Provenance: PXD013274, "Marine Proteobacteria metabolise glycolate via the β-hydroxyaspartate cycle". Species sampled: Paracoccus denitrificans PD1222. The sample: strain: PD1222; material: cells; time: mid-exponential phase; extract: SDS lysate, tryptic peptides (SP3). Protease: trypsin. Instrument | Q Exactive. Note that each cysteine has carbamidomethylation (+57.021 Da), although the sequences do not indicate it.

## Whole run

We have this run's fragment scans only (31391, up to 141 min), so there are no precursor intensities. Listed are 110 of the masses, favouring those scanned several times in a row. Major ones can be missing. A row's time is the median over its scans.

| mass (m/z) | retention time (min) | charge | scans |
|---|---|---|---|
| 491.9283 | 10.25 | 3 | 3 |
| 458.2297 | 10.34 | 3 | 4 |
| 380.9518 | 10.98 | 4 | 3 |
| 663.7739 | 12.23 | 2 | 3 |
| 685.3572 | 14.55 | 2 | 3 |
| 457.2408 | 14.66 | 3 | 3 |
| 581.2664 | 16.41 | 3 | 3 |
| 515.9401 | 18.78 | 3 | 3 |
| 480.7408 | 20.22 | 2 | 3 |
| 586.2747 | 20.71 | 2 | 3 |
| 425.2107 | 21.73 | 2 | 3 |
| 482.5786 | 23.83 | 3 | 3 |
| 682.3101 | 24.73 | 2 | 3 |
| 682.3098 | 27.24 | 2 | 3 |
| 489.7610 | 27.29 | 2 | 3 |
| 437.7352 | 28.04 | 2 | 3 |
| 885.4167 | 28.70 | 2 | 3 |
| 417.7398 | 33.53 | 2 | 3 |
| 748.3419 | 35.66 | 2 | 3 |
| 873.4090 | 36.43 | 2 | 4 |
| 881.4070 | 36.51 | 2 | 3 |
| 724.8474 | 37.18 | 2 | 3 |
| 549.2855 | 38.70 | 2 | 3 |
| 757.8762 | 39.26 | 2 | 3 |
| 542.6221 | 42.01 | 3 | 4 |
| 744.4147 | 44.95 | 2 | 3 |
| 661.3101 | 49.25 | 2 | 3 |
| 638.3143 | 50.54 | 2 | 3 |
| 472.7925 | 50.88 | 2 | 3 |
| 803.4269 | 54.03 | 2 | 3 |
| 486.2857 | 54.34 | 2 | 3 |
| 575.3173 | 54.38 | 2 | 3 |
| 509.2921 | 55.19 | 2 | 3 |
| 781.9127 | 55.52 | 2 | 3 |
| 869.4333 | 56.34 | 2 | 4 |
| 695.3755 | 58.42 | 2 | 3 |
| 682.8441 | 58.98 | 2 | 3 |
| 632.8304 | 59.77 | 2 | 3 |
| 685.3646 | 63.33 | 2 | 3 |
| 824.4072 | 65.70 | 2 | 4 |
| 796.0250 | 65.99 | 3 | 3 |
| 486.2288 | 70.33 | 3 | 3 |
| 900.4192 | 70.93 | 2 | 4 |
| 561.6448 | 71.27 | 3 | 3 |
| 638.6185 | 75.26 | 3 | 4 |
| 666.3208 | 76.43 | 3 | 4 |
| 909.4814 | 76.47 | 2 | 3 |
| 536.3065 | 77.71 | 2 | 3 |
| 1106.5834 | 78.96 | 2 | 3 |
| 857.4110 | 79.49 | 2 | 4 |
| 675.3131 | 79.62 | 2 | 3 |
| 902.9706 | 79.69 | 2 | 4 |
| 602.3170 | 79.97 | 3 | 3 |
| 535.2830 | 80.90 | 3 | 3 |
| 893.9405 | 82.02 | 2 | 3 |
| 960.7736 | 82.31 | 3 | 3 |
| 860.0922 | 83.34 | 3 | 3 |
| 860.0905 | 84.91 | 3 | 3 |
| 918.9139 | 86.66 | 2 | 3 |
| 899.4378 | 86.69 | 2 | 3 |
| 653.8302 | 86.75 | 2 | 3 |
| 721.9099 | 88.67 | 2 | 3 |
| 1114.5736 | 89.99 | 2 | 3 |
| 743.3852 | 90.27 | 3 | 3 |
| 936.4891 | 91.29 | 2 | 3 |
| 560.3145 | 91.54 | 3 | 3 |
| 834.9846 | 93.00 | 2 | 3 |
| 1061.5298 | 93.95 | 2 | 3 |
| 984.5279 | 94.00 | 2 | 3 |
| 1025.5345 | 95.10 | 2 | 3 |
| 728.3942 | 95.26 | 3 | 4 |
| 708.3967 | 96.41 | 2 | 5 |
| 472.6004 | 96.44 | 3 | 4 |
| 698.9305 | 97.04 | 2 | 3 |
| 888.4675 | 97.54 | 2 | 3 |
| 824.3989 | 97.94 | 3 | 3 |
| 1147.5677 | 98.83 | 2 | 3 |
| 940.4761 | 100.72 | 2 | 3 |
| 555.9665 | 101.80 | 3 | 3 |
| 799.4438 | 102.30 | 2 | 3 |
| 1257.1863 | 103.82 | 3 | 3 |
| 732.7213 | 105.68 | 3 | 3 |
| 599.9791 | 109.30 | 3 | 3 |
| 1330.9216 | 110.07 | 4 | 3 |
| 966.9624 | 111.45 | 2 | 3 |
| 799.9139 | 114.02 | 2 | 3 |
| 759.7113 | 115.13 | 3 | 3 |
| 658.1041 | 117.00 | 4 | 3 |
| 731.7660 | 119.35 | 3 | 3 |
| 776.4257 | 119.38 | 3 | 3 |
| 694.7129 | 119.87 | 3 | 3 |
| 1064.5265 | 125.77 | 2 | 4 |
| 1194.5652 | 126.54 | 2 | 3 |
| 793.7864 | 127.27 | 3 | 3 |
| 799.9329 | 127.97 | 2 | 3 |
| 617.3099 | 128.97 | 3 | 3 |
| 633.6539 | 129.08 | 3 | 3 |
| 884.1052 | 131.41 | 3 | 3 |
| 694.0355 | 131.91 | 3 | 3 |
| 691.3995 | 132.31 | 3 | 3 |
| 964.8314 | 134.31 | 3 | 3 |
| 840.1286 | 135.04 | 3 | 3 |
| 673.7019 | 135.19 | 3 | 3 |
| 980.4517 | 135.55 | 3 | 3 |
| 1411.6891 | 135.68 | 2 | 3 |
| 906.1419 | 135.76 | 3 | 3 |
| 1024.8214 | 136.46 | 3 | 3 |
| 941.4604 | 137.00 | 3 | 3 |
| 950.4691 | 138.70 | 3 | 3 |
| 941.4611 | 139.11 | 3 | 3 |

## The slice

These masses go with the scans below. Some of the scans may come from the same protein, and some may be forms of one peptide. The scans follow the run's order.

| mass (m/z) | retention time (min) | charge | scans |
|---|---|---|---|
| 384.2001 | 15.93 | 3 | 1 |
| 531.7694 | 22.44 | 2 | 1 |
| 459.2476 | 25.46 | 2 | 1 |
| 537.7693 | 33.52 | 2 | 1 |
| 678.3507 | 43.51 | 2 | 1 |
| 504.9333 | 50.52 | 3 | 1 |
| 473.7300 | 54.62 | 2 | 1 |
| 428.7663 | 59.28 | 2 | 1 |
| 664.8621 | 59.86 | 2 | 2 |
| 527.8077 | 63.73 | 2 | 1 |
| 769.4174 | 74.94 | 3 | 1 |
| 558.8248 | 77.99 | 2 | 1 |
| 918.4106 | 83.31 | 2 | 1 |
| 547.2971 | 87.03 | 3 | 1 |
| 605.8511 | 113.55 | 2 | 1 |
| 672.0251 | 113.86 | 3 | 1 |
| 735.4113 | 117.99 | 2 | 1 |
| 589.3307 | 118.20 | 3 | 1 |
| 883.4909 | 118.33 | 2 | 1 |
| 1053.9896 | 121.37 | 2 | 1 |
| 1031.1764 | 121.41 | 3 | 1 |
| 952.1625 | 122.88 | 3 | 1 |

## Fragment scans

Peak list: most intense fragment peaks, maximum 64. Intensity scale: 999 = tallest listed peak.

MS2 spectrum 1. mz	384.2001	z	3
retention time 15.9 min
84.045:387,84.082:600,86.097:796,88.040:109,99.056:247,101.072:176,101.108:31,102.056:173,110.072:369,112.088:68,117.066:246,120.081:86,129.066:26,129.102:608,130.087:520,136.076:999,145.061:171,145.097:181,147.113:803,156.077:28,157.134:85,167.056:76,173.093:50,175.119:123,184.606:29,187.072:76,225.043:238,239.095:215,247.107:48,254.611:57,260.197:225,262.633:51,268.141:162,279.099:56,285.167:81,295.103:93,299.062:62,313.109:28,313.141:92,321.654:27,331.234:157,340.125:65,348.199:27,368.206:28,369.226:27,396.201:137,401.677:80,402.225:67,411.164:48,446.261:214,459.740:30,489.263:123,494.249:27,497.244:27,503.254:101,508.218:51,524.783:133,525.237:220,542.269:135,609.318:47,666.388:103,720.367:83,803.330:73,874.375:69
Explained peaks: y1 +K (147.113), y2 +L (260.197), y3 +A (331.234), y4 +D (446.261), b2 +QR (285.167), b4 +QE (542.269), y1-H2O (129.102), y1-NH3 (130.087), y8-NH3 2+ (503.254), b2-NH3 (268.141), b3-NH3 (396.201), b4-NH3 (525.237), b4-H2O 2+ (262.633), b6-NH3 (803.330), b6-H2O 2+ (401.677), b7-NH3 (874.375), a1 (101.072), int(DA) (187.072), int(YD) (279.099), immonium E-H2O (84.045), immonium K-NH3 (84.082), immonium L/I (86.097), immonium D (88.040), immonium K (101.108), immonium E (102.056), immonium R-NH3 (112.088), immonium Y (136.076)
Sequence: QRQEYDALK
Match confidence: almost certain, 99%
Protein: Cob(II)yrinic acid a,c-diamide reductase (Pden_2527, A1B520)

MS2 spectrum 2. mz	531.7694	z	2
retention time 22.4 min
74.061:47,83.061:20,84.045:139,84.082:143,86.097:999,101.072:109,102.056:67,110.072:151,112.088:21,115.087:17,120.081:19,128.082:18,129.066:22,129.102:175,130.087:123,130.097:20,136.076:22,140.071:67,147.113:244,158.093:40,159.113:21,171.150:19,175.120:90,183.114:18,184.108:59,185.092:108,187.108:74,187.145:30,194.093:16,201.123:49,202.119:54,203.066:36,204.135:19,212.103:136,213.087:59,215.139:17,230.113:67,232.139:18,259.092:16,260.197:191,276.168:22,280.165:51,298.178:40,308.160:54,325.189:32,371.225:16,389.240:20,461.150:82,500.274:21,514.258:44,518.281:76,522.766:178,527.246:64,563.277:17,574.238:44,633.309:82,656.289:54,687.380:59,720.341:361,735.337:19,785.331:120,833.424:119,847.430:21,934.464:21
Explained peaks: y1 +K (147.113), y2 +I (260.197), y3 +E (389.240), y4 +E (518.281), y5 +D (633.309), y6 +S (720.341), y7 +I (833.424), y8 +T (934.464), b2 +QT (230.113), y1-H2O (129.102), y1-NH3 (130.087), y3-H2O (371.225), y4-H2O (500.274), b2-H2O (212.103), b2-NH3 (213.087), b3-H2O (325.189), b5-H2O (527.246), b6-H2O (656.289), b7-H2O (785.331), a1 (101.072), a2 (202.119), parent-H2O 2+ (522.766), int(IS-H2O) (183.114), int(TI-CO) (187.145), int(IS) (201.123), int(SD) (203.066), int(TI) (215.139), int(EE) (259.092), int(SDEE) (461.150), immonium T (74.061), immonium E-H2O (84.045), immonium K-NH3 (84.082), immonium L/I (86.097), immonium E (102.056)
Sequence: QTISDEEIK
Match confidence: almost certain, 99%
Protein: HlyC/CorC family transporter (Pden_0723, A1AZZ1)

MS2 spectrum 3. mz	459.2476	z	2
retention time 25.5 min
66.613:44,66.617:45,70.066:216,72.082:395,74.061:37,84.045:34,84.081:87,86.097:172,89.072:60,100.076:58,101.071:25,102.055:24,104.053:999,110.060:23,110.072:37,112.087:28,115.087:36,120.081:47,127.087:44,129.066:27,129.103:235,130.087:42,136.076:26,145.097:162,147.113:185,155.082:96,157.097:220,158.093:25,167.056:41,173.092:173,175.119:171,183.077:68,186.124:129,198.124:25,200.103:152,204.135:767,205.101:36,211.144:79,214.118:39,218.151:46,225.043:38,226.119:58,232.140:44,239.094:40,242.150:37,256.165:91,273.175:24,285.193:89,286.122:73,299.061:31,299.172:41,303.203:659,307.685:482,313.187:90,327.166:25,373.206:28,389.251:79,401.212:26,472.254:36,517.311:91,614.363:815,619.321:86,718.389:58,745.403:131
Explained peaks: y1 +R (175.119), y3 +TL (389.251), y4 +Q (517.311), y5 +P (614.363), y5 2+ (307.685), y6 +M (745.403), y6 2+ (373.206), b2 +AT (173.092), y1-NH3 (158.093), y5-NH3 2+ (299.172), b2-H2O (155.082), b3-H2O (286.122), a2 (145.097), int(PQ-CO) (198.124), int(PQ) (226.119), int(PQT) (327.166), immonium P (70.066), immonium T (74.061), immonium Q-NH3 (84.045), immonium L/I (86.097), immonium Q (101.071), immonium M (104.053), immonium R-NH3 (112.087)
Sequence: ATMPQTLR
Match confidence: almost certain, 98%
Protein: Cob(II)yrinic acid a,c-diamide reductase (Pden_2527, A1B520)

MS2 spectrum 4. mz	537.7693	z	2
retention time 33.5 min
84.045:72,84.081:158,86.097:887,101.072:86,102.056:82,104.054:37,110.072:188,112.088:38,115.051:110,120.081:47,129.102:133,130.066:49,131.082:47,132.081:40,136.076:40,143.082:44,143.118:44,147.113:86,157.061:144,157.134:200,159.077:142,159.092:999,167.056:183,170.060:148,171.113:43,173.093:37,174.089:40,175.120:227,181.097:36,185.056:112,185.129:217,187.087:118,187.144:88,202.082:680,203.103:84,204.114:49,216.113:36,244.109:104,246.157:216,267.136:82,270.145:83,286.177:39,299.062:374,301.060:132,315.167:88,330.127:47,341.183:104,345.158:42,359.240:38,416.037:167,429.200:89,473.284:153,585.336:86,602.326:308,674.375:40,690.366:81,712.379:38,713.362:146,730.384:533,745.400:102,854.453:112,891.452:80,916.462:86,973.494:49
Explained peaks: y1 +R (175.120), y2 +A (246.157), y3 +I (359.240), y4 +N (473.284), y5 +E (602.326), y6 +Q (730.384), y7 +W (916.462), y8 +G (973.494), b2 +TG (159.077), b3 +W (345.158), y6-H2O (712.379), y6-NH3 (713.362), a2 (131.082), int(IA-CO) (157.134), int(IA) (185.129), int(GW-CO) (216.113), int(GW) (244.109), immonium E-H2O (84.045), immonium L/I (86.097), immonium Q (101.072), immonium E (102.056), immonium R-NH3 (112.088), immonium W (159.092)
Sequence: TGWQENIAR
Match confidence: almost certain, 99%
Protein: Cob(II)yrinic acid a,c-diamide reductase (Pden_2527, A1B520)

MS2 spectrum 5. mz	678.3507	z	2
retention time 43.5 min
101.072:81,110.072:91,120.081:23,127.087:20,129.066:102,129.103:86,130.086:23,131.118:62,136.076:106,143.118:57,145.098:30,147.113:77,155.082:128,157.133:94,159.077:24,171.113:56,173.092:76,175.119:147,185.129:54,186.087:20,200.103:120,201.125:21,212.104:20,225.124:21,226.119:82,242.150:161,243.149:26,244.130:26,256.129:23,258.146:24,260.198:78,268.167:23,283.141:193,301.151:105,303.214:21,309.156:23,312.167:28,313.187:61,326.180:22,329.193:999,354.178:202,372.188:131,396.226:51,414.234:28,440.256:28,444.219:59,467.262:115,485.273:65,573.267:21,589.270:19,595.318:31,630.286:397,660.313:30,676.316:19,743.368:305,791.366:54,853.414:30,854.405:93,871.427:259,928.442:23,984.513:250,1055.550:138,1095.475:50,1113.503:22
Explained peaks: y1 +R (175.119), y3 +PG (329.193), y4 +D (444.219), y5 +E (573.267), y6 +G (630.286), y7 +L (743.368), y8 +Q (871.427), y9 +L (984.513), y10 +A (1055.550), b2 +GA (129.066), b3 +A (200.103), b4 +T (301.151), b5 +A (372.188), b6 +L (485.273), y3-NH3 (312.167), y8-H2O (853.414), y8-NH3 (854.405), b4-H2O (283.141), b5-H2O (354.178), b6-H2O (467.262), b7-H2O (595.318), a2 (101.072), int(PG-CO) (127.087), int(LG-CO) (143.118), int(AT-CO) (145.098), int(PG) (155.082), int(AL-CO) (157.133), int(LG) (171.113), int(AT) (173.092), int(AL) (185.129), int(AAT-H2O) (226.119), int(LQ) (242.150), int(AAT) (244.130), int(ALQ) (313.187), int(TALQ) (414.234)
Sequence: GAATALQLGEDPGR
Match confidence: almost certain, 99%
Protein: HlyC/CorC family transporter (Pden_0723, A1AZZ1)

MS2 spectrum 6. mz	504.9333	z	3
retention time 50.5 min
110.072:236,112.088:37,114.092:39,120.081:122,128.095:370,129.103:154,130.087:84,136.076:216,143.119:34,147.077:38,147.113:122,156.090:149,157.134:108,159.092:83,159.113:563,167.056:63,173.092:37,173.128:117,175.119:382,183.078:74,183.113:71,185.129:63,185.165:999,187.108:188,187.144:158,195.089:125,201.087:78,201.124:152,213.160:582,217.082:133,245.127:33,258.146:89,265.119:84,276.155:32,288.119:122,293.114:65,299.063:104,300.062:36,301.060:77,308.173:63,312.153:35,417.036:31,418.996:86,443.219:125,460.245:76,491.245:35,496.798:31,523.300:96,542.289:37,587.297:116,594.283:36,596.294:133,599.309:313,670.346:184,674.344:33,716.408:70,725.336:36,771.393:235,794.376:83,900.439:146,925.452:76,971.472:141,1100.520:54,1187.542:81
Explained peaks: y1 +R (175.119), y3 +MH (443.219), y4 +V (542.289), y5 +G (599.309), y6 +A (670.346), y7 +T (771.393), y8 +E (900.439), y9 +A (971.472), y10 +E (1100.520), y11 +S (1187.542), y11 2+ (594.283), b2 +LV (213.160), a2 (185.165), int(TA) (173.092), int(IS-CO) (173.128), int(EA-H2O) (183.078), int(IS-H2O) (183.113), int(EA) (201.087), int(IS) (201.124), int(SE) (217.082), int(SEA) (288.119), immonium H (110.072), immonium R-NH3 (112.088)
Sequence: LVISEAETAGVMHR
Match confidence: almost certain, 99%
Protein: HlyC/CorC family transporter (Pden_0723, A1AZZ1)

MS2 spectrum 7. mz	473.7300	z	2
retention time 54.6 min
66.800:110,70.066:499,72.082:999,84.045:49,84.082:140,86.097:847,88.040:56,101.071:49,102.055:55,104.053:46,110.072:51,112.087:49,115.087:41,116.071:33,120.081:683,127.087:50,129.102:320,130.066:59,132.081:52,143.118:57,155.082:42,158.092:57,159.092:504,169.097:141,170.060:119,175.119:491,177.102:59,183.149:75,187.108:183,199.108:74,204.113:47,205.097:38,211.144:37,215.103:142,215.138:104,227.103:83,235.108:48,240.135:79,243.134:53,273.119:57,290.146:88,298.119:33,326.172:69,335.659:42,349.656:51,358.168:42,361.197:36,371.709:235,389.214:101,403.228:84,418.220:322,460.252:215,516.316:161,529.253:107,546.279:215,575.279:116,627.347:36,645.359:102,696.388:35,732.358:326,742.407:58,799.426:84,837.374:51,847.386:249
Explained peaks: y1 +R (175.119), y2 +W (361.197), y3 +G (418.220), y4 +Q (546.279), y5 +W (732.358), y6 +D (847.386), b2 +VD (215.103), y1-NH3 (158.092), y4-NH3 (529.253), y5-NH3 2+ (358.168), a2 (187.108), immonium V (72.082), immonium Q-NH3 (84.045), immonium D (88.040), immonium Q (101.071), immonium R-NH3 (112.087), immonium W (159.092)
Sequence: VDWQGWR
Match confidence: almost certain, 99%
Protein: HlyC/CorC family transporter (Pden_0723, A1AZZ1)
Further peaks fit a co-eluting peptide: LEKPLDFDAVDR, 3+, precursor 473.25. Ions: b2 (243.134), y2 (290.146), y3 (389.214), y4 (460.252), y5 (575.279), y7 (837.374)

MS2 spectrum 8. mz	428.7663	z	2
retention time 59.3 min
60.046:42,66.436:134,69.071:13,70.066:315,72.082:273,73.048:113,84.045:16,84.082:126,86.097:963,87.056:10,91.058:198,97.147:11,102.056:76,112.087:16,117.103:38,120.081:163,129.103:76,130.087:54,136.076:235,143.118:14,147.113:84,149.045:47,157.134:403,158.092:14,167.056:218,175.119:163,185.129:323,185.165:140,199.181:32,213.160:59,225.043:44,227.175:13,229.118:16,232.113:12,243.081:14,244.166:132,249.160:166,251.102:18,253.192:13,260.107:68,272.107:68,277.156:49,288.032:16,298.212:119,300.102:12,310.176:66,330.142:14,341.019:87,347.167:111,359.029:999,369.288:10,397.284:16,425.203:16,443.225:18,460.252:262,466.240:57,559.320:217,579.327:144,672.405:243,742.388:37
Explained peaks: y1 +R (175.119), y3 +GD (347.167), y4 +L (460.252), y5 +V (559.320), y6 +L (672.405), b2 +AL (185.129), b3 +L (298.212), b4 +V (397.284), y1-NH3 (158.092), y3-NH3 (330.142), y4-NH3 (443.225), a2 (157.134), a4 (369.288), int(LV-CO) (185.165), int(LL-CO) (199.181), int(LV) (213.160), int(LL) (227.175), immonium V (72.082), immonium L/I (86.097), immonium R-NH3 (112.087)
Sequence: ALLVLGDR
Match confidence: almost certain, 99%
Protein: 3-deoxy-D-manno-octulosonic-acid transferase-like protein (Pden_2093, A1B3U1)

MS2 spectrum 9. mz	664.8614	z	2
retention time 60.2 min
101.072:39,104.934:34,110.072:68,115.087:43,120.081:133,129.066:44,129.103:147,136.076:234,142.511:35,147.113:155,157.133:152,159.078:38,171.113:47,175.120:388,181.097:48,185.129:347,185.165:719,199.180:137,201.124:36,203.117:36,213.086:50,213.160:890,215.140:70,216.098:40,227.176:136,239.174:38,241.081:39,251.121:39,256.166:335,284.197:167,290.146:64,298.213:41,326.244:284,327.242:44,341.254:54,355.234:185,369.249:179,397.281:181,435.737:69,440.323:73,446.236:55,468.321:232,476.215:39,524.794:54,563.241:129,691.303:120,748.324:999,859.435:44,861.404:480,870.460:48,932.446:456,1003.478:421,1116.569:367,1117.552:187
Explained peaks: y1 +R (175.120), y2 +D (290.146), y4 +GE (476.215), y5 +S (563.241), y6 +Q (691.303), y7 +G (748.324), y8 +L (861.404), y9 +A (932.446), y10 +A (1003.478), y11 +L (1116.569), b2 +LV (213.160), b3 +L (326.244), b4 +A (397.281), b5 +A (468.321), a2 (185.165), a5 (440.323), int(LA-CO) (157.133), int(LG) (171.113), int(LA) (185.129), int(QS) (216.098), int(LAA) (256.166), int(VLA) (284.197), int(VLAA) (355.234), int(LAAL) (369.249), immonium Q (101.072)
Sequence: LVLAALGQSGEDR
Match confidence: almost certain, 99%
Protein: HlyC/CorC family transporter (Pden_0723, A1AZZ1)

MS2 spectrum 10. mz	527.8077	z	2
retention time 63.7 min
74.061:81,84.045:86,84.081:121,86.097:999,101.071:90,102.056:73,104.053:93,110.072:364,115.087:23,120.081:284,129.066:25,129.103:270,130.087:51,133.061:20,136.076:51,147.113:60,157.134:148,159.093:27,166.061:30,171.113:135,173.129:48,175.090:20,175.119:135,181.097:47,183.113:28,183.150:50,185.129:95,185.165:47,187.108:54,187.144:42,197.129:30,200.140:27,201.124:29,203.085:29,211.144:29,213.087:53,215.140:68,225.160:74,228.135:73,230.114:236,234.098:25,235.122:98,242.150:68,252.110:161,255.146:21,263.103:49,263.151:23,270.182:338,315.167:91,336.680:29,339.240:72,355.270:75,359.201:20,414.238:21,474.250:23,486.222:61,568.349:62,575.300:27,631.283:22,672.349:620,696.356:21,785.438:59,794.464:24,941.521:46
Explained peaks: y1 +R (175.119), y4 +AMP (474.250), y5 +T (575.300), y6 +P (672.349), y6 2+ (336.680), y7 +I (785.438), y9 +GV (941.521), b2 +IG (171.113), b3 +V (270.182), y2-NH3 (255.146), int(AM-CO) (175.090), int(IP-CO) (183.150), int(AM) (203.085), int(IP) (211.144), immonium T (74.061), immonium L/I (86.097), immonium M (104.053)
Sequence: IGVIPTAMPR
Match confidence: almost certain, 99%
Protein: Transcriptional regulator, LysR family (Pden_2859, A1B5Z9)

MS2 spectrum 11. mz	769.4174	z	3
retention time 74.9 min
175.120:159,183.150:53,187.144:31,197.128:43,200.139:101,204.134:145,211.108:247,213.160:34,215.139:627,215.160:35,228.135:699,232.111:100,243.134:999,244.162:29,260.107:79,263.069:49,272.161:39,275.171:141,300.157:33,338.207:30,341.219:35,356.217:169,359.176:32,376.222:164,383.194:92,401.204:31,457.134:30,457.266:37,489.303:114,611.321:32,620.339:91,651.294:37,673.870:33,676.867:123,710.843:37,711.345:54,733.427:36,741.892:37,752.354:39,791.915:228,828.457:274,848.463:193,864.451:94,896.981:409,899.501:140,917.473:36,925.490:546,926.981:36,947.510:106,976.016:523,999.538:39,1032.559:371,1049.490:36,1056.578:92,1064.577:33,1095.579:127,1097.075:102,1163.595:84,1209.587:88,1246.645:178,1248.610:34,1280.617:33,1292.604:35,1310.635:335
Explained peaks: y1 +R (175.120), y10 (1095.579), y12 2+ +TR (676.867), y14 2+ +TE (791.915), y15 2+ +I (848.463), y16 2+ +P (896.981), y17 2+ +G (925.490), y18 2+ +T (976.016), y19 2+ +L (1032.559), y20 2+ +E (1097.075), b2 +IE (243.134), b3 +L (356.217), b4 +T (457.266), b3-H2O (338.207), a2 (215.139), int(LV) (213.160), int(LTG) (272.161), int(ELTG) (401.204)
Sequence: IELTGPITETRPPLVANEAER
Match confidence: almost certain, 99%
Protein: 3-deoxy-D-manno-octulosonic-acid transferase-like protein (Pden_2093, A1B3U1)

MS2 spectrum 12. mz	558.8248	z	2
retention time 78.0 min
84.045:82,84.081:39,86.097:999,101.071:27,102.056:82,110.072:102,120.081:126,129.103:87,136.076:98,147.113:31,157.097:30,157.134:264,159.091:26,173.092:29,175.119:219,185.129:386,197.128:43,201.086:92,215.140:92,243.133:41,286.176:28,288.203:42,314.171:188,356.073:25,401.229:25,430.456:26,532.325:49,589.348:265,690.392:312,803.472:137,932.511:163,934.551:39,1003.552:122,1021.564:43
Explained peaks: y1 +R (175.119), y2 +L (288.203), y4 +PF (532.325), y5 +G (589.348), y6 +T (690.392), y7 +L (803.472), y8 +E (932.511), y9 +A (1003.552), b2 +IA (185.129), b3 +E (314.171), a2 (157.134), a3 (286.176), int(AE-CO) (173.092), int(LT-H2O) (197.128), int(AE) (201.086), int(LT) (215.140), int(EL) (243.133), immonium E-H2O (84.045), immonium L/I (86.097), immonium E (102.056), immonium F (120.081)
Sequence: IAELTGPFLR
Match confidence: almost certain, 99%
Protein: Transcriptional regulator, LysR family (Pden_2859, A1B5Z9)

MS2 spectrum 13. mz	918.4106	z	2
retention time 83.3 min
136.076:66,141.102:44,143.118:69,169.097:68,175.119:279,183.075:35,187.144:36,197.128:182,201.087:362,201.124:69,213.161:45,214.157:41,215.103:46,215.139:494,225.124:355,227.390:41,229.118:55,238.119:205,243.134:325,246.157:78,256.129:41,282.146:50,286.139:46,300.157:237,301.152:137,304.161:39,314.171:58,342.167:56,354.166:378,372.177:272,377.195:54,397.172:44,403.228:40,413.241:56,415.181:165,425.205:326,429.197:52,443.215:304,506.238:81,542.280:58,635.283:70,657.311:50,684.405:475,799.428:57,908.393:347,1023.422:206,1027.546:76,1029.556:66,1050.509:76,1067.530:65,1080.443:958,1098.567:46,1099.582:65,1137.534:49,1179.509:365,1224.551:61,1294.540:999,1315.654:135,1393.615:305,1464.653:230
Explained peaks: y1 +R (175.119), y2 +A (246.157), y3 +M (377.195), y4 +E (506.238), y5 +E (635.283), y7 +SW (908.393), y8 +D (1023.422), y9 +G (1080.443), y10 +V (1179.509), y11 +D (1294.540), y12 +V (1393.615), y13 +A (1464.653), b2 +EI (243.134), b3 +E (372.177), b4 +A (443.215), b5 +V (542.280), b6 +D (657.311), b2-H2O (225.124), b3-H2O (354.166), b4-H2O (425.205), a2 (215.139), int(EA-H2O) (183.075), int(EA) (201.087), int(VD) (215.103), int(EAV-H2O) (282.146), int(AVD) (286.139), int(EAV) (300.157), int(IEA) (314.171), int(IEAV) (413.241), int(EAVD) (415.181)
Sequence: EIEAVDVGDSWEEMAR
Match confidence: almost certain, 99%
Protein: HlyC/CorC family transporter (Pden_0723, A1AZZ1)
Further peaks fit a co-eluting peptide: QIAM[+15.9949]HIAATNPASLSEADLDPALVER, 3+, precursor 917.13. Ions: y2 (304.161), y3 (403.228), y6 (684.405), y7 (799.428), y9 (1027.546), b10 (1067.530)

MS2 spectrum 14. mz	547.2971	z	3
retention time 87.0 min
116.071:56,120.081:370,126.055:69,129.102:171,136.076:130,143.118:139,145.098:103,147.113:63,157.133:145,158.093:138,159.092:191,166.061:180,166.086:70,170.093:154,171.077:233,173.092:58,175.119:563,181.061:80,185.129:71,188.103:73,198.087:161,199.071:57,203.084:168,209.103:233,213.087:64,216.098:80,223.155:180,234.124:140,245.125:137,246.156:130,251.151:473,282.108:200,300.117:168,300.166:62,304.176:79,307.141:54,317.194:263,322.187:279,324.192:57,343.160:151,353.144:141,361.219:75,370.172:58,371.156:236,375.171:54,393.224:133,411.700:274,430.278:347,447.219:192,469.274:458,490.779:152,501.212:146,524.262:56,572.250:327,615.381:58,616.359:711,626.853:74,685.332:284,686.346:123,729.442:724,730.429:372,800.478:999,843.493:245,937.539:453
Explained peaks: y1 +R (175.119), y2 +A (246.156), y3 +A (317.194), y4 +L (430.278), y5 +W (616.359), y6 +L (729.442), y7 +A (800.478), y8 +H (937.539), y8 2+ (469.274), y11 2+ +MAI (626.853), b2 +QS (216.098), y1-NH3 (158.093), y3-NH3 (300.166), b2-H2O (198.087), b2-NH3 (199.071), b3-NH3 (300.117), b4-H2O (370.172), b4-NH3 (371.156), b5-H2O (501.212), b6-H2O (572.250), b7-H2O (685.332), b8-H2O 2+ (411.700), b9-H2O 2+ (447.219), a2 (188.103), int(TA-CO) (145.098), int(AI-CO) (157.133), int(TA) (173.092), int(AI) (185.129), int(AM) (203.084), int(HA) (209.103), int(IH-CO) (223.155), int(IH) (251.151), int(AIH) (322.187), int(TAMA) (375.171), int(AIHA) (393.224), immonium W (159.092)
Sequence: QSTAMAIHALWLAAR
Match confidence: almost certain, 99%
Protein: Cob(II)yrinic acid a,c-diamide reductase (Pden_2527, A1B520)

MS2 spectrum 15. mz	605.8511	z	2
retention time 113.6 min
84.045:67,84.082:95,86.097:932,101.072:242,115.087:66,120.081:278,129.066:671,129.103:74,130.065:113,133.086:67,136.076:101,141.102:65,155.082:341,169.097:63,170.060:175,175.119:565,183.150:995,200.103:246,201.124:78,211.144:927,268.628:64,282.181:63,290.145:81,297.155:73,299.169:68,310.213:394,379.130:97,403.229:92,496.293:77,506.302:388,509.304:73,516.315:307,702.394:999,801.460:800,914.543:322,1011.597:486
Explained peaks: y1 +R (175.119), y2 +D (290.145), y3 +L (403.229), y4 +L (516.315), y5 +W (702.394), y6 +V (801.460), y7 +L (914.543), y8 +P (1011.597), y8 2+ (506.302), b2 +GA (129.066), b3 +A (200.103), b4 +P (297.155), b6 +LV (509.304), a2 (101.072), int(AP-CO) (141.102), int(AP) (169.097), int(PL-CO) (183.150), int(PL) (211.144), int(APL) (282.181), int(PLV) (310.213), int(PLVW) (496.293), immonium L/I (86.097)
Sequence: GAAPLVWLLDR
Match confidence: almost certain, 99%
Protein: HlyC/CorC family transporter (Pden_0723, A1AZZ1)

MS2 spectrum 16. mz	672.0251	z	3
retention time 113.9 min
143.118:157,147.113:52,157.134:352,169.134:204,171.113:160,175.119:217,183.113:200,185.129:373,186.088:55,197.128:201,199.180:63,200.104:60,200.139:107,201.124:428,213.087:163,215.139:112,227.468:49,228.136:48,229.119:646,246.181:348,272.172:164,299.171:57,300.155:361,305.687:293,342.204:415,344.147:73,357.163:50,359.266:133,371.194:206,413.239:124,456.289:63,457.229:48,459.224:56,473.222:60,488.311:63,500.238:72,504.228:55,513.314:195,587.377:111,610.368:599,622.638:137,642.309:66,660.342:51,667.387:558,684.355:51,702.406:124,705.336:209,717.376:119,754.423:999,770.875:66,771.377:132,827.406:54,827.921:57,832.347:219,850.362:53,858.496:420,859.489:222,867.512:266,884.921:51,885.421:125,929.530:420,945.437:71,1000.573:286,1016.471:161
Explained peaks: y1 +R (175.119), y2 +P (272.172), y4 +LA (456.289), y5 +G (513.314), y6 +P (610.368), y6 2+ (305.687), y7 +G (667.387), y8 +S (754.423), y9 +L (867.512), b2 +LA (185.129), b10-H2O (1016.471), a2 (157.134), int(PVCF) (504.228)
Sequence: LAPVCFMGGTLLSGPGLAPR
Match confidence: highly likely, 90%
Protein: 3-deoxy-D-manno-octulosonic-acid transferase-like protein (Pden_2093, A1B3U1)
Further peaks fit a co-eluting peptide: LDLAAGVDVEIKV, 2+, precursor 671.39. Ions: b2 (229.119), y2 (246.181), b3 (342.204), y3 (359.266), b4 (413.239), y4 (488.311), y5 (587.377), y6 (702.406), y8 (858.496), y9 (929.530), y10 (1000.573)

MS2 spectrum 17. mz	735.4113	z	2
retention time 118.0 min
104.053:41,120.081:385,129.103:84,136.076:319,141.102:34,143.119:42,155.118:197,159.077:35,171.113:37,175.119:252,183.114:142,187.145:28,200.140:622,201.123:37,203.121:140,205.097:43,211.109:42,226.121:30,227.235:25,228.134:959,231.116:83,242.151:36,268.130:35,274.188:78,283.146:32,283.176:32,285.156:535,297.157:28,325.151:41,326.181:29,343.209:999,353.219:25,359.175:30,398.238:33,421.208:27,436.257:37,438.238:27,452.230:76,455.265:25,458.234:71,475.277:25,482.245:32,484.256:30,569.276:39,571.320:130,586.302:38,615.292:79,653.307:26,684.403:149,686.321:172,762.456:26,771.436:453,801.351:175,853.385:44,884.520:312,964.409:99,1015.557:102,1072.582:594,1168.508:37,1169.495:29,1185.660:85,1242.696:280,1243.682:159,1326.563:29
Explained peaks: y1 +R (175.119), y3 +PA (343.209), y4 +D (458.234), y5 +L (571.320), y6 +I (684.403), y7 +S (771.436), y8 +I (884.520), y9 +M (1015.557), y10 +G (1072.582), y11 +L (1185.660), y12 +G (1242.696), b2 +NL (228.134), b3 +G (285.156), b4 +L (398.238), b5 +G (455.265), b6 +M (586.302), y3-NH3 (326.181), b2-NH3 (211.109), b3-NH3 (268.130), b5-NH3 (438.238), b6-NH3 (569.276), a2 (200.140), int(LG-CO) (143.119), int(LG) (171.113), int(IS-H2O) (183.114), int(IS) (201.123), int(GLGM) (359.175), immonium M (104.053)
Sequence: NLGLGMISILDPAR
Match confidence: almost certain, 99%
Protein: Cob(II)yrinic acid a,c-diamide reductase (Pden_2527, A1B520)

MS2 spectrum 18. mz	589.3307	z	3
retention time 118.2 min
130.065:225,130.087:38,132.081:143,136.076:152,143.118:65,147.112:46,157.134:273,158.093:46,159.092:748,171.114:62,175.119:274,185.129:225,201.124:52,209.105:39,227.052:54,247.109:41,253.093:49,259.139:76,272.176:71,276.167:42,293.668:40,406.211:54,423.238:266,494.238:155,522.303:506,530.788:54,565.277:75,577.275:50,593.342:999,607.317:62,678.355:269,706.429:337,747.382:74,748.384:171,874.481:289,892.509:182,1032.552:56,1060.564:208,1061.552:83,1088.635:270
Explained peaks: y1 +R (175.119), y2 +T (276.167), y3 +F (423.238), y4 +V (522.303), y5 +A (593.342), y6 +L (706.429), y7 +W (892.509), y9 +PV (1088.635), b2 +LA (185.129), b6 (607.317), b7 +A (678.355), b9 +PV (874.481), b10 +W (1060.564), b10 2+ (530.788), y1-NH3 (158.093), y2-NH3 (259.139), y3-NH3 (406.211), a2 (157.134), int(GL-CO) (143.118), int(GL) (171.114), int(HA) (209.105), int(DH) (253.093), immonium W (159.092)
Sequence: LAGLDHAPVWLAVFTR
Match confidence: almost certain, 99%
Protein: Cob(II)yrinic acid a,c-diamide reductase (Pden_2527, A1B520)

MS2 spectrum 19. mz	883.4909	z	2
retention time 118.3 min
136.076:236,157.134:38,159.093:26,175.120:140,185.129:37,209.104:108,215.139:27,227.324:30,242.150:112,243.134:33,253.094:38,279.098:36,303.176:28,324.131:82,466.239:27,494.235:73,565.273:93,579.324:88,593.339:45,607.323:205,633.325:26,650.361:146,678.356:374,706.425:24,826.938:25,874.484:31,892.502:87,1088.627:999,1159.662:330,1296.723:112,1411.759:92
The same neutral mass as scan 18, in a different charge state and at about the same time. Recurring here: that scan's b6, b7, b9, y1, y5, y6, y7 and y9.
Explained peaks: y1 +R (175.120), y5 (593.339), y6 +L (706.425), y7 +W (892.502), y9 +PV (1088.627), y10 +A (1159.662), y11 +H (1296.723), y12 +D (1411.759), y15 2+ +AGL (826.938), b2 +LA (185.129), b3 +G (242.150), b6 +LDH (607.323), b7 +A (678.356), b9 +PV (874.484), a2 (157.134), a6 (579.324), a7 (650.361), int(HA) (209.104), int(DH) (253.094), int(DHA) (324.131), immonium W (159.093)
Sequence: LAGLDHAPVWLAVFTR
Match confidence: almost certain, 99%
Protein: Cob(II)yrinic acid a,c-diamide reductase (Pden_2527, A1B520)

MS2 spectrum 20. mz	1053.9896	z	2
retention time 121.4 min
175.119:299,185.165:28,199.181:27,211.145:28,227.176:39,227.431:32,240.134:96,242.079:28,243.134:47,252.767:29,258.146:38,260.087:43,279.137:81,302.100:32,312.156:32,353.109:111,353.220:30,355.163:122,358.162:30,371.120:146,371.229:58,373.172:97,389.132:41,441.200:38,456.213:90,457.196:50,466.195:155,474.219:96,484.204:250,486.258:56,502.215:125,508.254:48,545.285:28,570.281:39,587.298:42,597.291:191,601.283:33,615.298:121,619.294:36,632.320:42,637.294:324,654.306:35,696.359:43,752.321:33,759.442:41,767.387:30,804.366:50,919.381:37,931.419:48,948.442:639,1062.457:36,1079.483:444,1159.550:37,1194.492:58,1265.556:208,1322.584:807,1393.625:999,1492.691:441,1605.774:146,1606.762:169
Explained peaks: y1 +R (175.119), y4 +FAD (508.254), y5 +E (637.294), y6 +D (752.321), y8 +PV (948.442), y9 +M (1079.483), y10 +W (1265.556), y11 +G (1322.584), y12 +A (1393.625), y13 +V (1492.691), y14 +L (1605.774), b3 +EDG (302.100), b4 +S (389.132), b5 +L (502.215), b6 +L (615.298), b11 (1159.550), y8-NH3 (931.419), y9-NH3 (1062.457), b4-H2O (371.120), b5-H2O (484.204), b6-H2O (597.291), b7-H2O (696.359), b8-H2O (767.387), a5 (474.219), int(LL-CO) (199.181), int(LL) (227.176), int(GSL-H2O) (240.134), int(DGS-H2O) (242.079), int(GSL) (258.146), int(DGS) (260.087), int(PVD) (312.156), int(GSLL) (371.229), int(DGSL) (373.172), int(PVDE) (441.200)
Sequence: EDGSLLVAGWMPVDEFADR
Match confidence: almost certain, 99%
Protein: HlyC/CorC family transporter (Pden_0723, A1AZZ1)

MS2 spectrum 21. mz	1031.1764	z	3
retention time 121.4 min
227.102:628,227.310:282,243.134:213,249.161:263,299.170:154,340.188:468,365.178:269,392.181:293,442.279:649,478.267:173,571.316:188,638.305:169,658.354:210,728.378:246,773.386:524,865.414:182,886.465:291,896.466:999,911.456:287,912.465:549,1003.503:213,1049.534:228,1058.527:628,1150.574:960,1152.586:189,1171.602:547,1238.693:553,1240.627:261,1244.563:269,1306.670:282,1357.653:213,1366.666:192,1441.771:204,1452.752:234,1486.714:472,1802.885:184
Explained peaks: y4 (442.279), y5 +E (571.316), y6 +S (658.354), y7 +D (773.386), y8 +L (886.465), y9 +Y (1049.534), y10 +T (1150.574), y12 +GV (1306.670), b11 (1244.563), b12 +L (1357.653), b13 +E (1486.714), int(EPL) (340.188), int(YLD) (392.181)
Sequence: SSDEIRDQIEALELDAGVTYLDSEPLGR
Match confidence: highly likely, 90%
Protein: Transcriptional regulator, LysR family (Pden_2859, A1B5Z9)

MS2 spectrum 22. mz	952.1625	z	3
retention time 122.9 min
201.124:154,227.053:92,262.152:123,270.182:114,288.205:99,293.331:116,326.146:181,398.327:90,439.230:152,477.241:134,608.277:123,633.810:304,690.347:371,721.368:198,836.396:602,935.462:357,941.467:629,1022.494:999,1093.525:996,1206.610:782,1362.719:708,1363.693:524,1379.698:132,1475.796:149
Explained peaks: y2 +SR (262.152), y4 +SQ (477.241), y5 +M (608.277), y6 +L (721.368), y7 +D (836.396), y8 +V (935.462), y9 +S (1022.494), y10 +A (1093.525), y11 +I (1206.610), y13 +GV (1362.719), y14 +I (1475.796), b9 (941.467), b12 2+ +PNN (633.810), b13 +L (1379.698), b13 2+ (690.347), int(IGV) (270.182), int(PNN) (326.146), int(PNNL) (439.230)
Sequence: TRLPVSDGDPNNLIGVIASVDLMSQSR
Match confidence: almost certain, 99%
Protein: HlyC/CorC family transporter (Pden_0723, A1AZZ1)

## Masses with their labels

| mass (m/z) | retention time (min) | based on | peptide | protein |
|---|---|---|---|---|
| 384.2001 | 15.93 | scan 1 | QRQEYDALK | Cob(II)yrinic acid a,c-diamide reductase (A1B520) |
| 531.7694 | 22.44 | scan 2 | QTISDEEIK | HlyC/CorC family transporter (A1AZZ1) |
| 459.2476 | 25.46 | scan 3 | ATMPQTLR | Cob(II)yrinic acid a,c-diamide reductase (A1B520) |
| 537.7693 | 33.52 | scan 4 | TGWQENIAR | Cob(II)yrinic acid a,c-diamide reductase (A1B520) |
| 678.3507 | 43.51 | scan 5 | GAATALQLGEDPGR | HlyC/CorC family transporter (A1AZZ1) |
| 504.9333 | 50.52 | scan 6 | LVISEAETAGVMHR | HlyC/CorC family transporter (A1AZZ1) |
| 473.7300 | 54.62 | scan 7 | VDWQGWR | HlyC/CorC family transporter (A1AZZ1) |
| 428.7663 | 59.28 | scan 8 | ALLVLGDR | 3-deoxy-D-manno-octulosonic-acid transferase-like protein (A1B3U1) |
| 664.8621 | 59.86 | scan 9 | LVLAALGQSGEDR | HlyC/CorC family transporter (A1AZZ1) |
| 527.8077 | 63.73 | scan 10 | IGVIPTAMPR | Transcriptional regulator, LysR family (A1B5Z9) |
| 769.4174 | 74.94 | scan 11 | IELTGPITETRPPLVANEAER | 3-deoxy-D-manno-octulosonic-acid transferase-like protein (A1B3U1) |
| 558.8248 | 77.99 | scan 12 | IAELTGPFLR | Transcriptional regulator, LysR family (A1B5Z9) |
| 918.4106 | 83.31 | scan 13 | EIEAVDVGDSWEEMAR | HlyC/CorC family transporter (A1AZZ1) |
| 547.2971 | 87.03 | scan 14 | QSTAMAIHALWLAAR | Cob(II)yrinic acid a,c-diamide reductase (A1B520) |
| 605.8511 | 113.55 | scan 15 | GAAPLVWLLDR | HlyC/CorC family transporter (A1AZZ1) |
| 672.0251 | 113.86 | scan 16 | LAPVCFMGGTLLSGPGLAPR | 3-deoxy-D-manno-octulosonic-acid transferase-like protein (A1B3U1) |
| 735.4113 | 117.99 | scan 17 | NLGLGMISILDPAR | Cob(II)yrinic acid a,c-diamide reductase (A1B520) |
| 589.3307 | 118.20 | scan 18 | LAGLDHAPVWLAVFTR | Cob(II)yrinic acid a,c-diamide reductase (A1B520) |
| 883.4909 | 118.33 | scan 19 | LAGLDHAPVWLAVFTR | Cob(II)yrinic acid a,c-diamide reductase (A1B520) |
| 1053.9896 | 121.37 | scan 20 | EDGSLLVAGWMPVDEFADR | HlyC/CorC family transporter (A1AZZ1) |
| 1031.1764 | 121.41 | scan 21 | SSDEIRDQIEALELDAGVTYLDSEPLGR | Transcriptional regulator, LysR family (A1B5Z9) |
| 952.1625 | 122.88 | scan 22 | TRLPVSDGDPNNLIGVIASVDLMSQSR | HlyC/CorC family transporter (A1AZZ1) |

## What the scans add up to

- Scans 1, 3, 4, 14, 17, 18 and 19: 6 peptides of Cob(II)yrinic acid a,c-diamide reductase (Pden_2527, A1B520). These scans cover residues 86-110, 122-144, 147-160 and 194-202 of its 207 residues.
- Scans 2, 5, 6, 7, 9, 13, 15, 20 and 22: 9 peptides of HlyC/CorC family transporter (Pden_0723, A1AZZ1). These scans cover residues 43-56, 147-157, 161-196, 222-237, 245-271, 348-366 and 398-404 of its 425 residues.
- Scans 8, 11 and 16: 3 peptides of 3-deoxy-D-manno-octulosonic-acid transferase-like protein (Pden_2093, A1B3U1). These scans cover residues 320-327, 395-415 and 511-530 of its 619 residues.
- Scans 10, 12 and 21: 3 peptides of Transcriptional regulator, LysR family (Pden_2859, A1B5Z9). These scans cover residues 94-113 and 126-153 of its 290 residues.